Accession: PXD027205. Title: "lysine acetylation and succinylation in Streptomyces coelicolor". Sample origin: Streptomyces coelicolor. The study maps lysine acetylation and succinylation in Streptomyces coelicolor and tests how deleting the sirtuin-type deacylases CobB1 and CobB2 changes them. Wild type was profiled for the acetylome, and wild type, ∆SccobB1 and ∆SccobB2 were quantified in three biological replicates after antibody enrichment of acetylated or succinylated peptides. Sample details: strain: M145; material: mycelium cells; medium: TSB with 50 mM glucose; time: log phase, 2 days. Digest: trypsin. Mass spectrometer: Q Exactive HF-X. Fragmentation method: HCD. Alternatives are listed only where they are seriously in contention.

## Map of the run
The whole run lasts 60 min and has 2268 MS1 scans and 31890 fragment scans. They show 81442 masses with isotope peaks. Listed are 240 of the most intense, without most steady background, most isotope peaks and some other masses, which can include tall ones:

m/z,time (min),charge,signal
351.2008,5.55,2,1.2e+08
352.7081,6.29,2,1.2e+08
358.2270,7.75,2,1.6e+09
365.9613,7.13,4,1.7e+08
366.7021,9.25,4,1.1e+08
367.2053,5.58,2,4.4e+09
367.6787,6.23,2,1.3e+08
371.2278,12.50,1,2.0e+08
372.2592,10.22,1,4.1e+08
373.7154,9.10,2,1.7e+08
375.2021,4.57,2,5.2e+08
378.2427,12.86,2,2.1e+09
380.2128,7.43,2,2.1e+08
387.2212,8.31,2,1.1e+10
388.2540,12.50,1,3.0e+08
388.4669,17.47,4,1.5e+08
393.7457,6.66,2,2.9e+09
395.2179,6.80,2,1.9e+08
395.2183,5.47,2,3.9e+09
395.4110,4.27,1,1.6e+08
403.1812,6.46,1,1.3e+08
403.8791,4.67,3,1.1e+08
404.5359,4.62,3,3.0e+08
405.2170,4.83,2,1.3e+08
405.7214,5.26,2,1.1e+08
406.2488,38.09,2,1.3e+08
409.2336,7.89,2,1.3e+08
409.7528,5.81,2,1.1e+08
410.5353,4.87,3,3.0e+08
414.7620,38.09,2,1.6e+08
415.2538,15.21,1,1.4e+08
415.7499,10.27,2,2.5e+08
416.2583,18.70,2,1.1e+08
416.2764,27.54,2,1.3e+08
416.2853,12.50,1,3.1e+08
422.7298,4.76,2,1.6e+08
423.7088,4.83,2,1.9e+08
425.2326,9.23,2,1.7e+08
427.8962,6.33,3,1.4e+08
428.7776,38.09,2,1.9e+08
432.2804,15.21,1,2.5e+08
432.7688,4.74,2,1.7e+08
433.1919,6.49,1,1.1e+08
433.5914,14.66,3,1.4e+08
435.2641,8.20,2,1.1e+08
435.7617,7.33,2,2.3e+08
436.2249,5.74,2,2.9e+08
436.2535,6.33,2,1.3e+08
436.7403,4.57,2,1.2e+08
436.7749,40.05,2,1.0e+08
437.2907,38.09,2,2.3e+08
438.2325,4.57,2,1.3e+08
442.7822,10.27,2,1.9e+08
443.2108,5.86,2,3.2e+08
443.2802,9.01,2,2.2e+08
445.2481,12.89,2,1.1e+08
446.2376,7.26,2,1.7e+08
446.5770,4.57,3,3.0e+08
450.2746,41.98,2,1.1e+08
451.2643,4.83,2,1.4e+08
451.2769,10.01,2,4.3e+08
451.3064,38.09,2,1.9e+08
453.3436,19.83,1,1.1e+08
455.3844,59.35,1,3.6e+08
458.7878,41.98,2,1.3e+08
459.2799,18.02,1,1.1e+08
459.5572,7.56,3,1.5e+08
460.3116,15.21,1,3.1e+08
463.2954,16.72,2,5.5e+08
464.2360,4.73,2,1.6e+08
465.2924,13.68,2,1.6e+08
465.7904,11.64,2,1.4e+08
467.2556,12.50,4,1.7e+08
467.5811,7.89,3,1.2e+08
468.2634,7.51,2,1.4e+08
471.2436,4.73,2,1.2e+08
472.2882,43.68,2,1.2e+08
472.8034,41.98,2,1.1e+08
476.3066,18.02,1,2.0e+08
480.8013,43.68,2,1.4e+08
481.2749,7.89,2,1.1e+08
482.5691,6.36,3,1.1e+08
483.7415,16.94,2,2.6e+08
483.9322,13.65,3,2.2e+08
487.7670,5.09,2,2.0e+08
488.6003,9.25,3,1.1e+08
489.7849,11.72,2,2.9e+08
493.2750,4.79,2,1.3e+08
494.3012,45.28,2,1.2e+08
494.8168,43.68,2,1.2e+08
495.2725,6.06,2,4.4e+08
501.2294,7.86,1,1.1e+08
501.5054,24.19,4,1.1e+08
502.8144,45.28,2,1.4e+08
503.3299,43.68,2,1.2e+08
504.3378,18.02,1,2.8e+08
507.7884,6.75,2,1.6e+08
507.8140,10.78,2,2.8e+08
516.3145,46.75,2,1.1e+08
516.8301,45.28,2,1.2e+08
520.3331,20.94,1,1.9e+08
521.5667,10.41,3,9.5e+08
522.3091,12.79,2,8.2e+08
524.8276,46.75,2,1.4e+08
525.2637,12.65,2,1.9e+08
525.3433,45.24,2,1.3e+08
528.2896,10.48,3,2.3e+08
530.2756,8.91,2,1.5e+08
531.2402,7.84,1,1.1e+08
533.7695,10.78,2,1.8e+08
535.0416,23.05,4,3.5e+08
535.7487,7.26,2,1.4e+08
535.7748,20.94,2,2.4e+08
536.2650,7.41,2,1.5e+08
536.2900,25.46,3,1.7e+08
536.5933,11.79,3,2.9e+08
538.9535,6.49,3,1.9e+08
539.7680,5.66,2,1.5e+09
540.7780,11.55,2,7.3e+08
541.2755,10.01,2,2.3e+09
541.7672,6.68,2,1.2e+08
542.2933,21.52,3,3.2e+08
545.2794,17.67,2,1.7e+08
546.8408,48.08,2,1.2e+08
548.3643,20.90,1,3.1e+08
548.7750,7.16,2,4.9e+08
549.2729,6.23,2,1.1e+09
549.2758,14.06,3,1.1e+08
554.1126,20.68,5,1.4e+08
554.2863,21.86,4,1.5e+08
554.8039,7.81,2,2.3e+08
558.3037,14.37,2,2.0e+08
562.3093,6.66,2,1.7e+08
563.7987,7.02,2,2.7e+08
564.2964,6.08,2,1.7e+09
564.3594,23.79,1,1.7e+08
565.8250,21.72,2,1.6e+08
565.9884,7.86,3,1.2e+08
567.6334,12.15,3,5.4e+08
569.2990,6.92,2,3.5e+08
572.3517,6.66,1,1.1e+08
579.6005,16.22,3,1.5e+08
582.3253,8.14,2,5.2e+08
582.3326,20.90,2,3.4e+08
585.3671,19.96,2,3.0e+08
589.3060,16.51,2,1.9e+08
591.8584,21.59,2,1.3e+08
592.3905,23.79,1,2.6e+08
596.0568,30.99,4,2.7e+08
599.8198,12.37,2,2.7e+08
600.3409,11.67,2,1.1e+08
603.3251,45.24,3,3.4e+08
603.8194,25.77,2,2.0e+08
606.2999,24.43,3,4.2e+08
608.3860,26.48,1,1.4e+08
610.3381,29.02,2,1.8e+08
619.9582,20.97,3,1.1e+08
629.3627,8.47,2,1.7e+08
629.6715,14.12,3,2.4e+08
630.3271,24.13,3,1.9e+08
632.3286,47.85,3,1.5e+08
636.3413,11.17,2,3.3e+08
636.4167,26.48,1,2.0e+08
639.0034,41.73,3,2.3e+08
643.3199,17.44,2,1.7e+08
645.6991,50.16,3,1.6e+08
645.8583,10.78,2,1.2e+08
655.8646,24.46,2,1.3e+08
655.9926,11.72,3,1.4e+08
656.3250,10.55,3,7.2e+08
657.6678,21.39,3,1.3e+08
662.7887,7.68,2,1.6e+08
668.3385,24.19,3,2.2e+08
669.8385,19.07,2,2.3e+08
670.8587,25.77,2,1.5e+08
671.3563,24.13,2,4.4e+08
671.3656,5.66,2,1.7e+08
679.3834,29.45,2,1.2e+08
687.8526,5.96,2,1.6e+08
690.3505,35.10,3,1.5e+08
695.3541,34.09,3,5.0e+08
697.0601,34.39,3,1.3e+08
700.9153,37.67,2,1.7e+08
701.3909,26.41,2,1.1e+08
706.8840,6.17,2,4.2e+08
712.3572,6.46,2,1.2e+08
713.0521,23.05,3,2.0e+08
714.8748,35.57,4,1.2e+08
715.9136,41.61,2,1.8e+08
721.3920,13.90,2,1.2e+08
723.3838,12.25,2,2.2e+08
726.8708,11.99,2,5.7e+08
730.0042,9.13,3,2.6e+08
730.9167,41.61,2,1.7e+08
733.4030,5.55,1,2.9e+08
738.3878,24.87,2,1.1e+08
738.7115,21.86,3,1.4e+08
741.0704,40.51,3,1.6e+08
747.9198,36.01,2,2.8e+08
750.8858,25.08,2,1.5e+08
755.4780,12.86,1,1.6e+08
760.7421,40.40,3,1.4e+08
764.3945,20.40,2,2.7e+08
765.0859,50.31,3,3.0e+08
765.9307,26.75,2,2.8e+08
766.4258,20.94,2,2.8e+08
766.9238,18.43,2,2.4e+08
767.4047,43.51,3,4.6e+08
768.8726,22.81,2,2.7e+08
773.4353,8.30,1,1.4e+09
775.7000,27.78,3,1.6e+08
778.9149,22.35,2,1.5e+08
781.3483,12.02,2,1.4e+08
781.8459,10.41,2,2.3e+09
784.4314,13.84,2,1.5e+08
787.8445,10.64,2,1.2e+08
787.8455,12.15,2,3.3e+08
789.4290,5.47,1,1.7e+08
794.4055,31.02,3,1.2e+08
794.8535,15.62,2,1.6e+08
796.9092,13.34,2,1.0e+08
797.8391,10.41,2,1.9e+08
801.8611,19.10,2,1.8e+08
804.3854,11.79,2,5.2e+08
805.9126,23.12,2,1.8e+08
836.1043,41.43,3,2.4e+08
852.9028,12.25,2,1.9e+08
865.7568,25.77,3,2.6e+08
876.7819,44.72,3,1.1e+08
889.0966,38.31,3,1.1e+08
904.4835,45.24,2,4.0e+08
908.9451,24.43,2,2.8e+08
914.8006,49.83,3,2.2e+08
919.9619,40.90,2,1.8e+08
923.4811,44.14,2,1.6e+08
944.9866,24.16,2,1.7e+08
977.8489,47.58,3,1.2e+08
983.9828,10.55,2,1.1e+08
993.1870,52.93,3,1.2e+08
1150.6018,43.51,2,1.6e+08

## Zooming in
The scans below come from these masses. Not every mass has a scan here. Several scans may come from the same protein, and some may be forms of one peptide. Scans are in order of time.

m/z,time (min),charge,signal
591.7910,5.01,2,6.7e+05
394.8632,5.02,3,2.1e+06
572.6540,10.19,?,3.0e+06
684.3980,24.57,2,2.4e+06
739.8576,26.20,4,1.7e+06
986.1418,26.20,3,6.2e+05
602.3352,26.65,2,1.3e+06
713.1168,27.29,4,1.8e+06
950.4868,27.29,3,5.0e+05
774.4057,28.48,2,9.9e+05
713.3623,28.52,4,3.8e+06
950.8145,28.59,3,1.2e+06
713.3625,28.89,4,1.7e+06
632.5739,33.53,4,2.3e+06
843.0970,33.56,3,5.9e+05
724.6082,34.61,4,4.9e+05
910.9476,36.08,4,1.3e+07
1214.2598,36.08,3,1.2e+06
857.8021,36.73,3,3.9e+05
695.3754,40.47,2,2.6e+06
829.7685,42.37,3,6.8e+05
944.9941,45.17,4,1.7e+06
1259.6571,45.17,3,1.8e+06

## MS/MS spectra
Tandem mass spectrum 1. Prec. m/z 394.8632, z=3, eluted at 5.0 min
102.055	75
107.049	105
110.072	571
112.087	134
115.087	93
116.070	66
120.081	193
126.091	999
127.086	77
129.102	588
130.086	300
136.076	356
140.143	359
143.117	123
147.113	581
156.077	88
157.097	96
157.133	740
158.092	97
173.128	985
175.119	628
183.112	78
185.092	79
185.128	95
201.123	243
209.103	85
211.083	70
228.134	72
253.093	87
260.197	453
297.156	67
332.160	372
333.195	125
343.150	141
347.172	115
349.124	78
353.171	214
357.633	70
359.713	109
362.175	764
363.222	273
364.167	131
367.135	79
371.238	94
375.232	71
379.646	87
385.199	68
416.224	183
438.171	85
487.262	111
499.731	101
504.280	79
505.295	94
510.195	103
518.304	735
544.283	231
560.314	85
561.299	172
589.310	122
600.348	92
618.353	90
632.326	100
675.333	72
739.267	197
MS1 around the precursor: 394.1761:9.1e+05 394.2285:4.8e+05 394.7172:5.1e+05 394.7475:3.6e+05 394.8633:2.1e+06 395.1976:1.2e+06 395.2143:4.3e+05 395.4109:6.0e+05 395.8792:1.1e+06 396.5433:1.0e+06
Peptide: AINDHAADDIK
Confidence in the match: confident
Labelled peaks: a2 (157.13), y1-H2O (129.10), y1 (147.11), Imm-H (110.07), y2 (260.20), y1-NH3 (130.09), y5 (561.30), b7++ (347.17), y9++ (499.73), y6 (632.33), b2 (185.13), int NDHA (438.17), int NDH (367.14), b7-H2O (675.33), y7++ (385.20)

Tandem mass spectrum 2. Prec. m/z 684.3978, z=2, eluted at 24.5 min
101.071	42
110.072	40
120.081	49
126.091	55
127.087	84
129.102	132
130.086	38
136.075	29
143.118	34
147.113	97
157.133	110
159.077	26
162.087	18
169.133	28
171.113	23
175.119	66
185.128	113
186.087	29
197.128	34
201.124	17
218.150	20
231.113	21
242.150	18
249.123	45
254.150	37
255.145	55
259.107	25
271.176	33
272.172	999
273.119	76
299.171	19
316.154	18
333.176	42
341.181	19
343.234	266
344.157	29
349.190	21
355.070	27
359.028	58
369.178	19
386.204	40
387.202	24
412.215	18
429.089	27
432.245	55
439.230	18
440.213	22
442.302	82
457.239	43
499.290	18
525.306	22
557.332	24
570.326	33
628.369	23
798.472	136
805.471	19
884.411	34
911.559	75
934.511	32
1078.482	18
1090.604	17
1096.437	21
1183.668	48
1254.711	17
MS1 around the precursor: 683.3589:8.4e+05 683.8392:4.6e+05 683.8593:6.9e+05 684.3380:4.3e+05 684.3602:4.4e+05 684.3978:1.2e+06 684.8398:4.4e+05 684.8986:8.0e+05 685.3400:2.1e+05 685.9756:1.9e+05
Peptide: IASGQLLGADVPVK
Confidence in the match: confident
Labelled peaks: y3 (343.23), y8 (798.47), y1-H2O (129.10), b2 (185.13), a2 (157.13), y1 (147.11), y4 (442.30), int SGQ (273.12), y9 (911.56), y12 (1183.67), b5 (457.24), Imm-Q (101.07), int SGQL (386.20), y1-NH3 (130.09), b3-H2O (254.15), b6 (570.33), int ASGQ (344.16), y5 (557.33), y6 (628.37), b5-NH3 (440.21), int GQL (299.17), int LGA (242.15), b5-H2O (439.23), y13 (1254.71)

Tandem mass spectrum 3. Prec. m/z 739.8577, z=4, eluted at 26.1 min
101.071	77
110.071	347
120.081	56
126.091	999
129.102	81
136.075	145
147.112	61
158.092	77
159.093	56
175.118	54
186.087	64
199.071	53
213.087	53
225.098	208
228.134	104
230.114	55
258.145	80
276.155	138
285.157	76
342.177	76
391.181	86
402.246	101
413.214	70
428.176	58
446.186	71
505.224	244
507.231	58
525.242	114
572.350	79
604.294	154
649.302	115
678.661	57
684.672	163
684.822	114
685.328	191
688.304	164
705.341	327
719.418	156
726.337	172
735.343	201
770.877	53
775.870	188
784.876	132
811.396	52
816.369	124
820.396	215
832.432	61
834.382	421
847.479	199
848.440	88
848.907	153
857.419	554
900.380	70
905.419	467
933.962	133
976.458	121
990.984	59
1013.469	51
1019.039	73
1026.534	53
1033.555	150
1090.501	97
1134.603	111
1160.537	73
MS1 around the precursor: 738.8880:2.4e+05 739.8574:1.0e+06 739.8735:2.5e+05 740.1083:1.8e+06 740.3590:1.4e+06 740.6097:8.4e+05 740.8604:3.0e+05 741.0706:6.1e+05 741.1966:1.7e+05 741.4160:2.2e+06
Peptide: HSATQYPDIFHATVAGK[+42.0106]NAAETVNDEK
Confidence in the match: confident
Labelled peaks: Imm-K(ac)-NH3 (126.09), y8 (905.42), y7 (834.38), Imm-H (110.07), y6 (705.34), y4 (505.22), b15++ (820.40), b2 (225.10), b13++ (735.34), b14-H2O++ (775.87), b13-H2O++ (726.34), b6 (688.30), b19+++ (684.67), y5 (604.29), b16++ (848.91), Imm-Y (136.08), y2 (276.16), b17++ (933.96), b14++ (784.88), y7-H2O (816.37), y9 (976.46), b11++ (649.30), b5 (525.24), b12++ (684.82), int GK[+42.0106] (228.13), y10 (1090.50), y3 (391.18), y1-H2O (129.10), y2-H2O (258.15), Imm-Q (101.07), int NA-CO (158.09), int GK[+42.0106]N (342.18), int K[+42.0106]N (285.16), b10 (1160.54), int AGK[+42.0106]N (413.21), b8 (900.38), int NA (186.09), y1 (147.11), b18++ (990.98), Imm-F (120.08), int TQ (230.11), int PD (213.09), y22+++ (811.40), b9 (1013.47)

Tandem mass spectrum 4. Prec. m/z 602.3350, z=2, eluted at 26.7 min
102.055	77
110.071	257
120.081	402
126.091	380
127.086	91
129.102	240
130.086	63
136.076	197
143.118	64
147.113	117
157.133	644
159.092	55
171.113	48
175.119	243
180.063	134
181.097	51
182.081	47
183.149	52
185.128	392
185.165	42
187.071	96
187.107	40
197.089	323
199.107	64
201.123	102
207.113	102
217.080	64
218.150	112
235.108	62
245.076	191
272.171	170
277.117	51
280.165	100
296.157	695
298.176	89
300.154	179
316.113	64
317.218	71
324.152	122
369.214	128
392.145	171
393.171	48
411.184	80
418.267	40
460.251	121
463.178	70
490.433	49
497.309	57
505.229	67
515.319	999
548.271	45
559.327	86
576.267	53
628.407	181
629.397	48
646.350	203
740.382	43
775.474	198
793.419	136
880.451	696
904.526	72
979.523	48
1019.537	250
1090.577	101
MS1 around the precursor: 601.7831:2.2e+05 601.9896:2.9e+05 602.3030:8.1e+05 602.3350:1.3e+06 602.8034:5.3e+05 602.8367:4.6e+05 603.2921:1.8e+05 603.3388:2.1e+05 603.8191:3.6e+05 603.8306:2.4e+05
Peptide: LADEFIPTVAK
Confidence in the match: confident
Labelled peaks: y5 (515.32), a2 (157.13), Imm-F (120.08), b2 (185.13), y9 (1019.54), y1-H2O (129.10), y7 (775.47), int DE (245.08), y6 (628.41), b3 (300.15), int DEF (392.15), int PTVA (369.21), y1 (147.11), y2 (218.15), y2-NH3 (201.12), y10 (1090.58), int PTV-H2O (280.17), int AD (187.07), int PTV (298.18), b4-H2O (411.18), Imm-E (102.06), y8 (904.53), y3 (317.22), int ADEF (463.18), int DEFI (505.23), int VA-CO (143.12), int DE-CO (217.08), int ADE (316.11), int PT (199.11), y1-NH3 (130.09), y5-H2O (497.31), b5 (576.27), int PT-H2O (181.10), int EF (277.12), int VA (171.11), a5 (548.27), y4 (418.27)

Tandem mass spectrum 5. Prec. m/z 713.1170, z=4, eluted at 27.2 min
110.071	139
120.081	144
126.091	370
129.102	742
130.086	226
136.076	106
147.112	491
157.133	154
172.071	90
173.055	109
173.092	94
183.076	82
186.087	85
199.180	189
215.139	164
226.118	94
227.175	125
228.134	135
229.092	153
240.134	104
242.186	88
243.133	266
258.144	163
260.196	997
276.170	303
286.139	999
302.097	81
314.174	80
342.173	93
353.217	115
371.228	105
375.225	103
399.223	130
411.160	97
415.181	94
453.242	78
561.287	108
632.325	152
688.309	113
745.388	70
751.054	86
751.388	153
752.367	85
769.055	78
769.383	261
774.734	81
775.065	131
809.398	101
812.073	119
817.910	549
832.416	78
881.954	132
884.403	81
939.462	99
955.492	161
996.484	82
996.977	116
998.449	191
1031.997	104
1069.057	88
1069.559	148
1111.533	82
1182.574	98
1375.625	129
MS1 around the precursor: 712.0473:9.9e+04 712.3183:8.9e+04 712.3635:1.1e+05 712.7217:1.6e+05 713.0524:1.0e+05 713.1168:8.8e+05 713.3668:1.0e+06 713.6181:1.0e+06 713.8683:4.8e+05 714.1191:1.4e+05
Compared with scan 1, the neutral mass is about 1666.87 Da heavier. The peaks in common include scan 1's y1, y2, y5 and y6.
Peptide: GDLLEANGGIFKPQGK[+42.0106]AINDHAADDIK
Confidence in the match: fairly confident
Labelled peaks: b3 (286.14), y2 (260.20), y1-H2O (129.10), y15++ (817.91), y1 (147.11), Imm-K(ac)-NH3 (126.09), int FK (276.17), int LE (243.13), y7 (769.38), y1-NH3 (130.09), y9 (998.45), int LL-CO (199.18), int LE-CO (215.14), a3 (258.14), y17++ (955.49), y21+++ 13C (751.39), int NGG (229.09), y6 (632.33), y20++ 13C (1069.56), Imm-F (120.08), Imm-H (110.07), int GK[+42.0106] (228.13), y16++ (881.95), y22+++ 13C (775.07), b4 (399.22), int LL (227.18), b2 (173.06), y5 (561.29), a4 (371.23), y3 (375.23), y15-NH3++ (809.40), y11 (1182.57), int PQ (226.12), int ADDI (415.18), int NG (172.07), y20++ (1069.06), y2-H2O (242.19), y21+++ (751.05), int AN (186.09), y10 (1111.53), int ADD (302.10), y22+++ (774.73), y8 (884.40), int PQGK[+42.0106] (453.24)

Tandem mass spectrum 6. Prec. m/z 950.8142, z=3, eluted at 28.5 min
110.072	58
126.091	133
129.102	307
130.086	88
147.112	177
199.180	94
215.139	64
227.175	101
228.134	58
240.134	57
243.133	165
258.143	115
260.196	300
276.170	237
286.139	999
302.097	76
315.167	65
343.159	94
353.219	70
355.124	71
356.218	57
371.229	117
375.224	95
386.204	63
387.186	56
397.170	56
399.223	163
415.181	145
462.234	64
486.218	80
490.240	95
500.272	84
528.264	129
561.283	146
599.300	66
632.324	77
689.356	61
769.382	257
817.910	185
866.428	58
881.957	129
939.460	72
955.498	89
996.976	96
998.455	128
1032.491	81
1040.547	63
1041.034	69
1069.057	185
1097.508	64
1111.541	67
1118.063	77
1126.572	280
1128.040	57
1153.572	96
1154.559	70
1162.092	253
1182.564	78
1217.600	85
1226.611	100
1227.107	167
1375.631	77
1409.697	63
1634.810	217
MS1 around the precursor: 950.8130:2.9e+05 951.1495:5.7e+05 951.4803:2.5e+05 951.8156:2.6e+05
Relative to scan 5, this peptide measures about 0.98 Da heavier. Recurring here: scan 5's y7, y9, y10, y11, y15++, y16++, y17++ and y20++.
Peptide: GDLLEAN[+0.9840]GGIFKPQGK[+42.0106]AINDHAADDIK
Confidence in the match: fairly confident
Labelled peaks: b3 (286.14), y1-H2O (129.10), y2 (260.20), y21++ (1126.57), y7 (769.38), y22++ (1162.09), int FK (276.17), y15 (1634.81), y15++ (817.91), y20++ (1069.06), y1 (147.11), y23++ 13C (1227.11), int LE (243.13), b4 (399.22), y5 (561.28), int ADDI (415.18), Imm-K(ac)-NH3 (126.09), y16++ (881.96), b5 (528.26), y9 (998.46), a4 (371.23), a3 (258.14), int LL (227.18), y23++ (1226.61), y22-NH3++ (1153.57), y3 (375.22), int IND (343.16), int LL-CO (199.18), y17++ (955.50), y1-NH3 (130.09), y23-H2O++ (1217.60), a5 (500.27), y11 (1182.56), y6 (632.32), y21-NH3++ (1118.06), int ADD (302.10), y10 (1111.54), b6 (599.30), int LE-CO (215.14), y13 (1409.70), y19++ (1040.55), Imm-H (110.07), int GK[+42.0106] (228.13), int LLE (356.22)

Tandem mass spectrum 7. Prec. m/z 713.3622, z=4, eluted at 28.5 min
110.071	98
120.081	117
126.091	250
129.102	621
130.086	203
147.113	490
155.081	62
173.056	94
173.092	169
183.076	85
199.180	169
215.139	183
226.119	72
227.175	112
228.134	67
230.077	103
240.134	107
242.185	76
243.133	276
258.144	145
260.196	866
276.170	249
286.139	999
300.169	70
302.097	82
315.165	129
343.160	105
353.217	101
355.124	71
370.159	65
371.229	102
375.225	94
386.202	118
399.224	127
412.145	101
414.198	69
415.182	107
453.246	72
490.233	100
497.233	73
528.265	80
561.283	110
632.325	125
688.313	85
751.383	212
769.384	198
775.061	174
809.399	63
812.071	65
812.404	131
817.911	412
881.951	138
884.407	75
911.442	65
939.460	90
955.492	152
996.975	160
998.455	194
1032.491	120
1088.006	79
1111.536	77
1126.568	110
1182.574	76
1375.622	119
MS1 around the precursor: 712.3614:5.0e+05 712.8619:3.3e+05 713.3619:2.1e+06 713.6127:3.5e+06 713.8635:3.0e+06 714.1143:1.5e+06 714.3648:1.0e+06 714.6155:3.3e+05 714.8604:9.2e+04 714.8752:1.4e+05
Same neutral mass as scan 6, at another charge and at about the same time. Recurring here: scan 6's y7, y9, y10, y11, y15++, y16++, y17++ and y21++.
Peptide: GDLLEAN[+0.9840]GGIFKPQGK[+42.0106]AINDHAADDIK
Confidence in the match: fairly confident
Labelled peaks: b3 (286.14), y2 (260.20), y1-H2O (129.10), y1 (147.11), y15++ (817.91), int LE (243.13), Imm-K(ac)-NH3 (126.09), int FK (276.17), y21+++ (751.38), y1-NH3 (130.09), y7 (769.38), y9 (998.46), int LE-CO (215.14), y22+++ (775.06), int LL-CO (199.18), y17++ (955.49), a3 (258.14), y16++ (881.95), b4 (399.22), y6 (632.33), Imm-F (120.08), int LL (227.18), y5 (561.28), y21++ (1126.57), int ADDI (415.18), int IND (343.16), int ND (230.08), a4 (371.23), Imm-H (110.07), y3 (375.23), b2 (173.06), int ADD (302.10), b5 (528.27), y10 (1111.54), y2-H2O (242.19), y11 (1182.57), y8 (884.41), int PQGK[+42.0106] (453.25), int PQ (226.12), int AIND (414.20), int GK[+42.0106] (228.13), y15-NH3++ (809.40)

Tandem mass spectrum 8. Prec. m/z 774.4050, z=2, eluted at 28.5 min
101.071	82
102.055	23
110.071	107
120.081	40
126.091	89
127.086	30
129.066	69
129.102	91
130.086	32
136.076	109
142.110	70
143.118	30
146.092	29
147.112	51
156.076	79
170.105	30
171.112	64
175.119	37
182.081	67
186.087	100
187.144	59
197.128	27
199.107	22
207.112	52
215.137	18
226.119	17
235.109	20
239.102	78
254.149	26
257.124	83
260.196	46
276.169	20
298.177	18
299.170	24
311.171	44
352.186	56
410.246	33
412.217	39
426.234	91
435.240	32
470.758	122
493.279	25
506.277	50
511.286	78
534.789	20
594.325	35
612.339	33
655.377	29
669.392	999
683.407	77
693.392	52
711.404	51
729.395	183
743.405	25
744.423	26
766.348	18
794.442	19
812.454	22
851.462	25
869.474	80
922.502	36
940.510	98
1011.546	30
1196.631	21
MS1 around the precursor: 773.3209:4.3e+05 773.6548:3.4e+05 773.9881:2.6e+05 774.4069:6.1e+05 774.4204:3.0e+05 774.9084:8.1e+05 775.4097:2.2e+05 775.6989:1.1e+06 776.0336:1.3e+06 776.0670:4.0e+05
Peptide: TPVNVTVTGAAGQIGY
Confidence in the match: confident
Labelled peaks: Imm-Y (136.08), b10 (940.51), int AGQ (257.12), Imm-Q (101.07), b9 (869.47), b5 (511.29), y2 (239.10), a7 (683.41), y1 (182.08), a2 (171.11), y3 (352.19), b7-H2O (693.39), b7 (711.40), int PVN (311.17), b4 (412.22), b10-H2O (922.50), b6-H2O (594.33), b6 (612.34), b11 (1011.55), b5-H2O (493.28), b9-H2O (851.46), int GQI (299.17), b8 (812.45), b2 (199.11), b13 (1196.63), b8-H2O (794.44), b3 (298.18)

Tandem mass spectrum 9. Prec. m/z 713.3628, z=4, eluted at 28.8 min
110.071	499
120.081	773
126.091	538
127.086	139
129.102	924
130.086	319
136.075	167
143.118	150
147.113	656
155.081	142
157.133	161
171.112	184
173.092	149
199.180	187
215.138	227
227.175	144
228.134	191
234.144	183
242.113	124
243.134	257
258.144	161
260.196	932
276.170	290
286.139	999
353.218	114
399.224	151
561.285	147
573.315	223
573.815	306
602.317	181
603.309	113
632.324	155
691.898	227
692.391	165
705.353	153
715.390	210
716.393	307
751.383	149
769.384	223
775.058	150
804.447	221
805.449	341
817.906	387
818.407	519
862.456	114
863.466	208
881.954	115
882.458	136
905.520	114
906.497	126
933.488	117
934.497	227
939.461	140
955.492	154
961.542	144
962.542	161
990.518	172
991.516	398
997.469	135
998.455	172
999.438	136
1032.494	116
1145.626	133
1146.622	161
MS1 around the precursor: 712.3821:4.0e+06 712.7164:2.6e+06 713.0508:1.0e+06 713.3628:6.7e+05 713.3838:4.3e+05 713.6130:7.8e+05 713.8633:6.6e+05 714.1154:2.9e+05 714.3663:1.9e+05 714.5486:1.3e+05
Peptide: GDLLEANGGIFKPQGK[+43.0058]AINDHAADDIK
Confidence in the match: doubtful
Labelled peaks: b3 (286.14), y2 (260.20), y1-H2O (129.10), Imm-F (120.08), y1 (147.11), y15++ (818.41), Imm-H (110.07), y1-NH3 (130.09), y7 (769.38), int GGI (228.13), y9 (998.46), a3 (258.14), y6 (632.32), b4 (399.22), y22+++ (775.06), y21+++ (751.38), y5 (561.29), y16++ (882.46)

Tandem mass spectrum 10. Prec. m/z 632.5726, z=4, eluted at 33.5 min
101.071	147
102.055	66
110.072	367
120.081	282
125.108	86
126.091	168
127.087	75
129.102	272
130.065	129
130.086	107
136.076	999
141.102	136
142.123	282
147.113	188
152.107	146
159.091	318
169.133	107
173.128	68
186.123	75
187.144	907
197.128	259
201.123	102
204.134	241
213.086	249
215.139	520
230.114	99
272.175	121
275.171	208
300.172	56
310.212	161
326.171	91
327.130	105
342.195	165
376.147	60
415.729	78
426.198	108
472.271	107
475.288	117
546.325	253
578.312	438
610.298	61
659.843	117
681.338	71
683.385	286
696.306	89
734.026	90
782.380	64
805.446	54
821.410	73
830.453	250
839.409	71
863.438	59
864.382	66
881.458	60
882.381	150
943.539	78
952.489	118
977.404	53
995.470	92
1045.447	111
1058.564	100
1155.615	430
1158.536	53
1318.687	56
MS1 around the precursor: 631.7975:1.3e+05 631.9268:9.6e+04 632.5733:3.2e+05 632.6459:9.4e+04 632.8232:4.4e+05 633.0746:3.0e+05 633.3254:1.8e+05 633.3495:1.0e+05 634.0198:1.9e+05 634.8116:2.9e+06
Peptide: LTIWGNHSATQYPDIFHATVAGK
Confidence in the match: confident
Labelled peaks: Imm-Y (136.08), a2 (187.14), b2 (215.14), y11++ (578.31), y11 (1155.62), Imm-H (110.07), Imm-W (159.09), y7 (683.39), Imm-F (120.08), y1-H2O (129.10), b2-H2O (197.13), y6 (546.33), y8 (830.45), int PD (213.09), y2 (204.13), y3 (275.17), y1 (147.11), y7++ (342.20), b3-H2O (310.21), Imm-Q (101.07), int IW-CO (272.18), y5 (475.29), y12++ (659.84), y1-NH3 (130.09), y9++ (472.27), int TV (201.12), y10 (1058.56), int TQ (230.11), int PDI (326.17), y20+++ (734.03), y9 (943.54), y8++ (415.73), y2-H2O (186.12), int PDIFHA (681.34), int TV-CO (173.13), int PDIFH (610.30), int YPD (376.15), int IW (300.17), y12 (1318.69)

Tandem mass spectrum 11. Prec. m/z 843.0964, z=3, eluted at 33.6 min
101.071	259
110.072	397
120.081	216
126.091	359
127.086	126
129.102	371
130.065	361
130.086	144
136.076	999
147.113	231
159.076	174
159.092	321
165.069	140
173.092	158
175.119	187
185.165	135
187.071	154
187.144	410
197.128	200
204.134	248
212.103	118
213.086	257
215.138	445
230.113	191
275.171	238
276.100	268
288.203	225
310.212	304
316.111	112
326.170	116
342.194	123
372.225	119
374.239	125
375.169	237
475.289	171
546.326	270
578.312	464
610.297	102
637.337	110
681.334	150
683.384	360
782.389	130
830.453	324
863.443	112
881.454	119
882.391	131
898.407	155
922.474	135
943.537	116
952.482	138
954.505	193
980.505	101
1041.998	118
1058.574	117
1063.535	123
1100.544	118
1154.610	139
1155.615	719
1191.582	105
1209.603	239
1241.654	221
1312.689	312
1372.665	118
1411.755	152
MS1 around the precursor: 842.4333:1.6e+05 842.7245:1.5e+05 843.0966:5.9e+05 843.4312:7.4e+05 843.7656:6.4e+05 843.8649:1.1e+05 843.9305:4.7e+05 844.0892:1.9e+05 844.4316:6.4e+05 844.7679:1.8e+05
Same neutral mass as scan 10, at another charge and at about the same time. Shared peaks include scan 10's y6, y7, y7++, y8, y9, y10, y11 and y11++.
Peptide: LTIWGNHSATQYPDIFHATVAGK
Confidence in the match: confident
Labelled peaks: Imm-Y (136.08), y11 (1155.62), y11++ (578.31), b2 (215.14), a2 (187.14), Imm-H (110.07), y1-H2O (129.10), y7 (683.38), y8 (830.45), Imm-W (159.09), b3-H2O (310.21), y6 (546.33), Imm-Q (101.07), int PD (213.09), y2 (204.13), b11 (1209.60), y3 (275.17), y1 (147.11), Imm-F (120.08), b2-H2O (197.13), int TQ (230.11), int SA (159.08), y5 (475.29), int AT (173.09), int PDIFHA (681.33), y1-NH3 (130.09), y4 (374.24), y7++ (342.19), b10-H2O (1063.54), b12 (1372.67), y20++ (1100.54), int TQ-H2O (212.10), y10 (1058.57), y9 (943.54), int PDI (326.17), b11-H2O (1191.58), int PDIFH (610.30), b9 (980.51)

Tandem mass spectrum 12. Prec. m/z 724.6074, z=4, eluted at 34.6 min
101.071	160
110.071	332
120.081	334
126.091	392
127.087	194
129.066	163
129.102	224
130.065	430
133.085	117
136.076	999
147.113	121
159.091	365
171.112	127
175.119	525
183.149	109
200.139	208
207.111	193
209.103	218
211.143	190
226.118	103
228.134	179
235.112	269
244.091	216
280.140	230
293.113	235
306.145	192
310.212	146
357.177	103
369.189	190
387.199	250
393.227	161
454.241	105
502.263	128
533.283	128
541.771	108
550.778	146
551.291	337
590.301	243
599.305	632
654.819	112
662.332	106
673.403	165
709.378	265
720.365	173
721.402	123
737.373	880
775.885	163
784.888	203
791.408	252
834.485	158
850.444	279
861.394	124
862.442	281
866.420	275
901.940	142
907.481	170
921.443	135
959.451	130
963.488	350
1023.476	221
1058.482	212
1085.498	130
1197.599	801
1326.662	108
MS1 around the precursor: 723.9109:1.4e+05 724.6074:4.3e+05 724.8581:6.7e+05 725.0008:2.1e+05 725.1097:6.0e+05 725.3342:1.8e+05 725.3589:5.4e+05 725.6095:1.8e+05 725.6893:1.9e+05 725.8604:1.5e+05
Peptide: AHAITGWLGADAYELEPHTASFK[+42.0106]PDR
Confidence in the match: confident
Labelled peaks: Imm-Y (136.08), b7 (737.37), y10 (1197.60), y10++ (599.31), y1 (175.12), Imm-K(ac)-NH3 (126.09), Imm-W (159.09), y8 (963.49), b6 (551.29), Imm-F (120.08), Imm-H (110.07), y7 (862.44), y14++ (866.42), a7 (709.38), y6 (791.41), y3 (387.20), y10-H2O++ (590.30), int YE (293.11), b3 (280.14), y18++ (1023.48), b2 (209.10), int GAD (244.09), y13++ (784.89), int ASF (306.15), b7++ (369.19), y12++ (720.37), b9 (907.48), int GA (129.07), y13-H2O++ (775.89), b4 (393.23), int GA-CO (101.07), y9++ (550.78), y15++ (901.94), y16++ (959.45), int SFK[+42.0106]P (502.26), b6-H2O (533.28), int LG (171.11), y11-H2O++ (654.82), y9-H2O++ (541.77), b9++ (454.24), int LGAD (357.18)

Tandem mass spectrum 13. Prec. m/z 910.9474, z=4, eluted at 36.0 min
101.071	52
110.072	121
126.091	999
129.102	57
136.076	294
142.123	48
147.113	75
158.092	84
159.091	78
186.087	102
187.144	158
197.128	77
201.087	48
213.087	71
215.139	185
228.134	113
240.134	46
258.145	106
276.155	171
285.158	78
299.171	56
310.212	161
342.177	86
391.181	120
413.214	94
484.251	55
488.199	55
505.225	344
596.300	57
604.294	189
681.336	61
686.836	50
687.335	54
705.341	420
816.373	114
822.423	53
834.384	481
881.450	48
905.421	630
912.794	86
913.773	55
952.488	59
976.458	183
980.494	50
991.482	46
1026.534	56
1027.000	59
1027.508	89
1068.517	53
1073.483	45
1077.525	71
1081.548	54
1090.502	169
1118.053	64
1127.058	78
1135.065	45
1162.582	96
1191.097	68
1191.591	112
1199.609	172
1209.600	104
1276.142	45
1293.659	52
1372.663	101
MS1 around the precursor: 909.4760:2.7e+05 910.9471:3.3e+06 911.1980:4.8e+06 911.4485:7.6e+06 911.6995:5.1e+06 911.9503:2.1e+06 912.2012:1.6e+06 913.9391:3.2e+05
Relative to scan 3, this peptide measures about 684.36 Da heavier. Shared peaks include that scan's y3, y4, y5, y6, y7, y8, y9 and y10. Shifted by that mass, divided by the ion's charge: scan 3's b5 to 1209.60 (b11 here), b6 to 1372.66 (b12 here), b11++ to 991.48 (b17++ here), b12++ to 1027.00 (b18++ here), b13++ to 1077.53 (b19++ here).
Peptide: LTIWGNHSATQYPDIFHATVAGK[+42.0106]NAAETVNDEK
Confidence in the match: confident
Labelled peaks: Imm-K(ac)-NH3 (126.09), y8 (905.42), y7 (834.38), y6 (705.34), y4 (505.23), Imm-Y (136.08), y5 (604.29), b2 (215.14), y9 (976.46), y2 (276.16), y10 (1090.50), b3-H2O (310.21), a2 (187.14), Imm-H (110.07), y3 (391.18), y7-H2O (816.37), int GK[+42.0106] (228.13), b11-H2O (1191.59), y2-H2O (258.15), b11 (1209.60), int NA (186.09), b12 (1372.66), b21++ (1162.58), int AGK[+42.0106]N (413.21), b18++ 13C (1027.51), b25+++ (912.79), int GK[+42.0106]N (342.18), int NA-CO (158.09), Imm-W (159.09), int K[+42.0106]N (285.16), b20++ (1127.06), b2-H2O (197.13), y1 (147.11), b19++ (1077.53), int PD (213.09), b22++ (1191.10), b20-H2O++ (1118.05), int PDIFHA (681.34), b18++ (1027.00), y1-H2O (129.10), b11-H2O++ (596.30), int AGK[+42.0106] (299.17), y4-NH3 (488.20), b10 (1081.55), y6-H2O (687.34), b19-H2O++ (1068.52), b7 (822.42), Imm-Q (101.07), b12++ (686.84), b9 (980.49), int AE (201.09), b17++ (991.48), b23++ (1276.14), y10-NH3 (1073.48), y21++ (1135.07)

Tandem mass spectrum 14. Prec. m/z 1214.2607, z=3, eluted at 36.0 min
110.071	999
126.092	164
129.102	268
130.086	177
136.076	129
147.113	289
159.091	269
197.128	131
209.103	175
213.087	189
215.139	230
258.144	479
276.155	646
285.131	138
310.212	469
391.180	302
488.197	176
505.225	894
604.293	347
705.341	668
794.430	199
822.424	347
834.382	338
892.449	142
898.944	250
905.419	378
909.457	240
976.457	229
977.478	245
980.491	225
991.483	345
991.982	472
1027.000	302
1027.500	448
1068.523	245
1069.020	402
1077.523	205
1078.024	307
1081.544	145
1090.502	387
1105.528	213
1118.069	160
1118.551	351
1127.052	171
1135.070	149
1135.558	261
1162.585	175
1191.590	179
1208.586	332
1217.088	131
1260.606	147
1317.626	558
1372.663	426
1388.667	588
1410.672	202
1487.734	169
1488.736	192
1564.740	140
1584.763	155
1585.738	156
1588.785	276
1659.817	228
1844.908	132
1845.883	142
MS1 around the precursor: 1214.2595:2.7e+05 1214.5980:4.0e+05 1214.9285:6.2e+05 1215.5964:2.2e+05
The same neutral mass as scan 13, at another charge and at about the same time. The peaks in common include that scan's y3, y4, y5, y6, y7, y8, y9 and y10.
Peptide: LTIWGNHSATQYPDIFHATVAGK[+42.0106]NAAETVNDEK
Confidence in the match: confident
Labelled peaks: Imm-H (110.07), y4 (505.23), y6 (705.34), y2 (276.16), y13 (1388.67), y12 (1317.63), y2-H2O (258.14), b17++ 13C (991.98), b3-H2O (310.21), b18++ 13C (1027.50), b12 (1372.66), b19-H2O++ 13C (1069.02), y10 (1090.50), y8 (905.42), b20-NH3++ (1118.55), b7 (822.42), y5 (604.29), b17++ (991.48), y7 (834.38), parent-NH3+++ (1208.59), y20-NH3++ (1078.02), y3 (391.18), b18++ (1027.00), y1 (147.11), y15 (1588.79), Imm-W (159.09), y1-H2O (129.10), y17++ (898.94), b19-H2O++ (1068.52), b8 (909.46), b2 (215.14), y9 (976.46), y16 (1659.82), b9 (980.49), b19++ (1077.52), a7 (794.43), y14 13C (1488.74), int PD (213.09), b11-H2O (1191.59), y1-NH3 (130.09), y4-NH3 (488.20), b21++ (1162.59), int HA (209.10), b20++ (1127.05), y14 (1487.73), Imm-K(ac)-NH3 (126.09), y11 (1260.61), b10 (1081.54), b16 (1844.91), b2-H2O (197.13), Imm-Y (136.08)

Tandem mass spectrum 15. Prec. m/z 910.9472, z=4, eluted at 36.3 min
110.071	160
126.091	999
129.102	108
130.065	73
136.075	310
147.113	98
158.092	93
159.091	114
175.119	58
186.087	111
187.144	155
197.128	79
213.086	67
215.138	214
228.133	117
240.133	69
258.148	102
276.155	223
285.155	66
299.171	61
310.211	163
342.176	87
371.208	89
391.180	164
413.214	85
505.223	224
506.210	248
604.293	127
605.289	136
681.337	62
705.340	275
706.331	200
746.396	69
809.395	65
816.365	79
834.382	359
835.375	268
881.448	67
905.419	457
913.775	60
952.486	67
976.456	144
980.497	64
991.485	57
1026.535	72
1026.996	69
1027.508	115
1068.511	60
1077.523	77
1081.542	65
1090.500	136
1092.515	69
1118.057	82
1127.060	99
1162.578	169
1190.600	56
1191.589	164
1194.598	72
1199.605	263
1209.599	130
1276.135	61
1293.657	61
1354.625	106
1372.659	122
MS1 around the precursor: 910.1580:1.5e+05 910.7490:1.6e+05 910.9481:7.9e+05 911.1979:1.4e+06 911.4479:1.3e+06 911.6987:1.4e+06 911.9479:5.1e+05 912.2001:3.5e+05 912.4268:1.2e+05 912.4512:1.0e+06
Same neutral mass as scan 14, in a different charge state and at about the same time. The peaks in common include scan 14's y3, y4, y5, y6, y7, y8, y9 and y10.
Peptide: LTIWGNHSATQYPDIFHATVAGK[+42.0106]NAAETVNDEK
Confidence in the match: confident
Labelled peaks: Imm-K(ac)-NH3 (126.09), y8 (905.42), y7 (834.38), Imm-Y (136.08), y6 (705.34), y4 (505.22), y2 (276.16), b2 (215.14), b21++ (1162.58), y3 (391.18), b11-H2O (1191.59), b3-H2O (310.21), Imm-H (110.07), a2 (187.14), y9 (976.46), y10 (1090.50), b11 (1209.60), y5 (604.29), b12 (1372.66), int GK[+42.0106] (228.13), Imm-W (159.09), int NA (186.09), y1-H2O (129.10), b20++ (1127.06), y1 (147.11), int NA-CO (158.09), int GK[+42.0106]N (342.18), int AGK[+42.0106]N (413.21), b20-H2O++ (1118.06), y7-H2O (816.37), b2-H2O (197.13), b19++ (1077.52), b18++ (1027.00), int PD (213.09), int K[+42.0106]N (285.16), b10 (1081.54), b9 (980.50), int PDIFHA (681.34), int AGK[+42.0106] (299.17), b23++ (1276.14), b19-H2O++ (1068.51), b17++ (991.49)

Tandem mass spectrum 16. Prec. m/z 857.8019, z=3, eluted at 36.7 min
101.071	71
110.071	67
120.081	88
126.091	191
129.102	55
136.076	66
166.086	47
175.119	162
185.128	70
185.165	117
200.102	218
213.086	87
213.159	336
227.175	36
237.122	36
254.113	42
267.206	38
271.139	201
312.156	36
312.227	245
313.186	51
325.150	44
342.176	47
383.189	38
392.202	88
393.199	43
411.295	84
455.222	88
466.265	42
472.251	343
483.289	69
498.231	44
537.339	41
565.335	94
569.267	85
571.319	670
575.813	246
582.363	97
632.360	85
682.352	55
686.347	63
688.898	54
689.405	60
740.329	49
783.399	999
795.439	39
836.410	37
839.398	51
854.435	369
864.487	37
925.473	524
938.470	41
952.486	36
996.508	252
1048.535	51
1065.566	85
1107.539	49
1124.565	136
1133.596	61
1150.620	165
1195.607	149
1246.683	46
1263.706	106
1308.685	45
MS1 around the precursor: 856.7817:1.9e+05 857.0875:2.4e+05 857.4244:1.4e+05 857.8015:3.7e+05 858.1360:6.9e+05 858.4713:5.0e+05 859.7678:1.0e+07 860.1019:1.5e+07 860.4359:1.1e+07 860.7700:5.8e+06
Peptide: VLVVGNPANTNALIAQAAAPDVPAER
Confidence in the match: confident
Labelled peaks: y7 (783.40), y5 (571.32), y9 (925.47), y8 (854.44), y4 (472.25), b2 (213.16), y10 (996.51), b3 (312.23), int AQ (200.10), int VGN (271.14), b12 (1150.62), y1 (175.12), y12 (1195.61), y11 (1124.57), a2 (185.17), b13 (1263.71), b6 (582.36), b6-NH3 (565.34), y7++ (392.20), y4-NH3 (455.22), int PD (213.09), int PANTNA (569.27), b4 (411.30), Imm-Q (101.07), int AL (185.13), y6 (686.35), b12-NH3 (1133.60), int IAQ (313.19), y11-NH3 (1107.54), int AQAA (342.18), b13-NH3 (1246.68), y13 (1308.69), int PANTN (498.23), int APDV (383.19), b9 (864.49), int PDV (312.16), int LI (227.18)

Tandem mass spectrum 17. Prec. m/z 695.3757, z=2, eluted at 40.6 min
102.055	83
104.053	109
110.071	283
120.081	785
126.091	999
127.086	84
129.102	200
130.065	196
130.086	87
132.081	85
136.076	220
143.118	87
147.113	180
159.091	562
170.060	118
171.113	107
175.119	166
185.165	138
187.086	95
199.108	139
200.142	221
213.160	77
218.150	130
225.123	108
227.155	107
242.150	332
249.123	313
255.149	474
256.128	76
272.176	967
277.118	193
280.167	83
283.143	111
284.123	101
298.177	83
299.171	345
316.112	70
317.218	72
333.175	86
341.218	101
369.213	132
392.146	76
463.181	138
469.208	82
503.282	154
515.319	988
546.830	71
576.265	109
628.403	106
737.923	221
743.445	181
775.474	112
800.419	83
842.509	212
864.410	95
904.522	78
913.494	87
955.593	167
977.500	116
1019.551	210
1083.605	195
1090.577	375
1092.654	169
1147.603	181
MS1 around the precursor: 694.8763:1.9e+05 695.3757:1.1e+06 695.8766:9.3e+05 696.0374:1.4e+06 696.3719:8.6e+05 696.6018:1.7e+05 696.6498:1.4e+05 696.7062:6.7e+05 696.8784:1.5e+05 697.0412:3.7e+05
Compared with scan 4, the neutral mass is about 186.08 Da heavier. Recurring here: scan 4's y2, y3, y5, y6, y7, y8, y9 and y10.
Peptide: WLADEFIPTVAK
Confidence in the match: confident
Labelled peaks: y5 (515.32), a2 (272.18), Imm-F (120.08), Imm-W (159.09), y10 (1090.58), y9 (1019.55), y1-H2O (129.10), y1 (147.11), int ADEF (463.18), int PTVA (369.21), y2 (218.15), y7 (775.47), y6 (628.40), y1-NH3 (130.09), int PTV-H2O (280.17), int PTV (298.18), Imm-E (102.06), y8 (904.52), int DEF (392.15), y3 (317.22), int ADE (316.11)

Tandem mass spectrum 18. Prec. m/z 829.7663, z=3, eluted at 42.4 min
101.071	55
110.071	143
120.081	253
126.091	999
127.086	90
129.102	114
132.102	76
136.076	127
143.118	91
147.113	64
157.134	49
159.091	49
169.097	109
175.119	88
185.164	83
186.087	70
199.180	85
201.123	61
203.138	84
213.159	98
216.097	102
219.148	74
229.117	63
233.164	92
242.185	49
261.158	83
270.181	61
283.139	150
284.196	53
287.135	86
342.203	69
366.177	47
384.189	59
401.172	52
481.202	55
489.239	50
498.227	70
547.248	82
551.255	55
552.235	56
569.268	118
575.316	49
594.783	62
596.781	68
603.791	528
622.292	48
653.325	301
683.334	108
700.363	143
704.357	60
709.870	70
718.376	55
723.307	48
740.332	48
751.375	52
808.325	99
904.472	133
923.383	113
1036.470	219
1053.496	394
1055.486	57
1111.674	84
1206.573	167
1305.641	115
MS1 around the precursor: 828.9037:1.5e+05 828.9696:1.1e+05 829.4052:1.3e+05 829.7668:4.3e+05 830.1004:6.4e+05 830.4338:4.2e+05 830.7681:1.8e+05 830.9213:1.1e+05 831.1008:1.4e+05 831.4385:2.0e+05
Peptide: AINDHAADDIK[+42.0106]VLVVGNPANTNAL
Confidence in the match: fairly confident
Labelled peaks: Imm-K(ac)-NH3 (126.09), b11++ (603.79), b12++ (653.33), b10 (1036.47), b11 (1206.57), int NPA (283.14), Imm-H (110.07), y7 (700.36), int PANTNA (569.27), b12 (1305.64), b9 (923.38), y7-NH3 (683.33), Imm-K(ac) (143.12), int ANT (287.14), y2 (203.14), y1 (132.10), b13++ (709.87), int PANTN (498.23), b11-H2O++ (594.78), int PANT (384.19), b5 (551.26), a2 (157.13), b6 (622.29)

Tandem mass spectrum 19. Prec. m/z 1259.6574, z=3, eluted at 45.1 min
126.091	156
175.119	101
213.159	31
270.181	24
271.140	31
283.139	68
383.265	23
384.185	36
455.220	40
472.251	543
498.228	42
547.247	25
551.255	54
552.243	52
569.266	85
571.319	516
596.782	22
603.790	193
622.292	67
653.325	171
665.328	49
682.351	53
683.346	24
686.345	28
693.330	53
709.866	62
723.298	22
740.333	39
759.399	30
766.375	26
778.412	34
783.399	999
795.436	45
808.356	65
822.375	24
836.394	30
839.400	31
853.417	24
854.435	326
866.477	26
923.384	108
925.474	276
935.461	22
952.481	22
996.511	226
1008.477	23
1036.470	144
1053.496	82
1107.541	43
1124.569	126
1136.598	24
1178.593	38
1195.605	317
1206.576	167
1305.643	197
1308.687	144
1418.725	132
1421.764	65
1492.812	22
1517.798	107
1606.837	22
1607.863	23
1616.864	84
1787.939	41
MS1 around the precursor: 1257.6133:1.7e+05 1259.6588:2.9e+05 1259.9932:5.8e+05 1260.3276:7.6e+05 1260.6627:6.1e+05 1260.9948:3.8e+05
Against scan 18, the neutral mass is about 1289.67 Da heavier. The peaks in common include that scan's b6, b9, b10, b11, b11++, b12, b12++ and b13++. Shifted by that mass: that scan's y1 to 1421.76 (y14 here), y2 to 1492.81 (y15 here).
Peptide: AINDHAADDIK[+42.0106]VLVVGNPANTNALIAQAAAPDVPAER
Confidence in the match: confident
Labelled peaks: y7 (783.40), y4 (472.25), y5 (571.32), y8 (854.44), y12 (1195.61), y9 (925.47), y10 (996.51), b12 (1305.64), b11++ (603.79), b12++ (653.33), b11 (1206.58), Imm-K(ac)-NH3 (126.09), b10 (1036.47), y13 (1308.69), b13 (1418.73), y11 (1124.57), b9 (923.38), b14 (1517.80), y1 (175.12), int PANTNA (569.27), b15 (1616.86), int NPA (283.14), b6 (622.29), b8 (808.36), y14 (1421.76), b13++ (709.87), b5 (551.26), b7 (693.33), y11-NH3 (1107.54), int PANTN (498.23), b17 (1787.94), y4-NH3 (455.22), b23++ (1178.59), int PANT (384.19), int VGN (271.14), int VL (213.16), b14++ (759.40), y6 (686.35), y7-NH3 (766.38), int K[+42.0106]V (270.18), int IK[+42.0106]V (383.27), a10 (1008.48), y15 (1492.81)

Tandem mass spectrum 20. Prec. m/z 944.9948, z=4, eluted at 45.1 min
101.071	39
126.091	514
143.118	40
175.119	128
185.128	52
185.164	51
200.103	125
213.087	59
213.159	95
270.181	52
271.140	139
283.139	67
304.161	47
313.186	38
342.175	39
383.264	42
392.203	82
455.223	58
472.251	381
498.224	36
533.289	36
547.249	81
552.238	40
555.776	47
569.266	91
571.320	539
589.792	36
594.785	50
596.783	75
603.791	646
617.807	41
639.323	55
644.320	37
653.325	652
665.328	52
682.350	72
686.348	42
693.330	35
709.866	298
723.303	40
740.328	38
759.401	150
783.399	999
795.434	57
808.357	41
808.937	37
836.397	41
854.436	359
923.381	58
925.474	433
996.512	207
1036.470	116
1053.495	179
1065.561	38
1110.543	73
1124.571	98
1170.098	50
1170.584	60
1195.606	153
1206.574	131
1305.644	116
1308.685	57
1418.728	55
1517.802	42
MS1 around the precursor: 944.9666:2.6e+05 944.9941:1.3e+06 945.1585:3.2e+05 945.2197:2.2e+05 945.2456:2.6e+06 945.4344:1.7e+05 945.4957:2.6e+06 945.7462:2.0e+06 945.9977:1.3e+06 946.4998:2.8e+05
Same neutral mass as scan 19, at another charge and at about the same time. The peaks in common include scan 19's y6, y7, y8, y9, y10, y11, y12 and y13.
Peptide: AINDHAADDIK[+42.0106]VLVVGNPANTNALIAQAAAPDVPAER
Confidence in the match: confident
Labelled peaks: y7 (783.40), b12++ (653.33), b11++ (603.79), y5 (571.32), Imm-K(ac)-NH3 (126.09), y9 (925.47), y4 (472.25), y8 (854.44), b13++ (709.87), y10 (996.51), y12 (1195.61), b14++ (759.40), int VGN (271.14), b11 (1206.57), y1 (175.12), int AQ (200.10), b10 (1036.47), b12 (1305.64), y11 (1124.57), int VL (213.16), int PANTNA (569.27), y7++ (392.20), int NPA (283.14), int PD (213.09), b9 (923.38), y4-NH3 (455.22), y13 (1308.69), b13 (1418.73), b2 (185.13), int K[+42.0106]V (270.18), int VL-CO (185.16), b11-H2O++ (594.79), y2 (304.16), b14 (1517.80), y6 (686.35), int IK[+42.0106]V (383.26), b8 (808.36), Imm-K(ac) (143.12), int AQAA (342.18), Imm-Q (101.07), int IAQ (313.19), b12-H2O++ (644.32), b15++ (808.94), y12-NH3++ (589.79), b7 (693.33)

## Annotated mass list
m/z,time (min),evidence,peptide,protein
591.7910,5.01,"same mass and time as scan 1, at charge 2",AINDHAADDIK,mdh
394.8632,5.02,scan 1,AINDHAADDIK,mdh
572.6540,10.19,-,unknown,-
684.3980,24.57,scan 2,IASGQLLGADVPVK,mdh
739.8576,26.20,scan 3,HSATQYPDIFHATVAGK[+42.0106]NAAETVNDEK,mdh
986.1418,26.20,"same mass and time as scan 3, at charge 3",HSATQYPDIFHATVAGK[+42.0106]NAAETVNDEK,mdh
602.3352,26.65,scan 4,LADEFIPTVAK,mdh
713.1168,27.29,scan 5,GDLLEANGGIFKPQGK[+42.0106]AINDHAADDIK,mdh
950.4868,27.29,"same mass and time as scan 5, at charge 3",GDLLEANGGIFKPQGK[+42.0106]AINDHAADDIK,mdh
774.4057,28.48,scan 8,TPVNVTVTGAAGQIGY,mdh
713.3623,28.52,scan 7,GDLLEAN[+0.9840]GGIFKPQGK[+42.0106]AINDHAADDIK,mdh
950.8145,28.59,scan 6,GDLLEAN[+0.9840]GGIFKPQGK[+42.0106]AINDHAADDIK,mdh
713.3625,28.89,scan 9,GDLLEANGGIFKPQGK[+43.0058]AINDHAADDIK (only a guess),"mdh, if the peptide is right"
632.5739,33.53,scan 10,LTIWGNHSATQYPDIFHATVAGK,mdh
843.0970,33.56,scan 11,LTIWGNHSATQYPDIFHATVAGK,mdh
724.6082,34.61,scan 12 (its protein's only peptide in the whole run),AHAITGWLGADAYELEPHTASFK[+42.0106]PDR,PPM-type phosphatase domain-containing protein (Q9L254) (rests on one peptide)
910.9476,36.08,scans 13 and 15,LTIWGNHSATQYPDIFHATVAGK[+42.0106]NAAETVNDEK,mdh
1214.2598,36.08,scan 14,LTIWGNHSATQYPDIFHATVAGK[+42.0106]NAAETVNDEK,mdh
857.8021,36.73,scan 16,VLVVGNPANTNALIAQAAAPDVPAER,mdh
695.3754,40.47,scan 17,WLADEFIPTVAK,mdh
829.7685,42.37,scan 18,AINDHAADDIK[+42.0106]VLVVGNPANTNAL,mdh
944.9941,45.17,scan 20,AINDHAADDIK[+42.0106]VLVVGNPANTNALIAQAAAPDVPAER,mdh
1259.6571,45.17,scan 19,AINDHAADDIK[+42.0106]VLVVGNPANTNALIAQAAAPDVPAER,mdh

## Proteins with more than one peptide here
- Scans 1, 2, 3, 4, 5, 6, 7, 8, 10, 11, 13, 14, 15, 16, 17, 18, 19 and 20: 12 peptides of Malate dehydrogenase (mdh, Q9K3J3). These scans cover residues 4-19, 25-38, 100-152 and 182-226 of its 329 residues. Scan 9 may belong here too.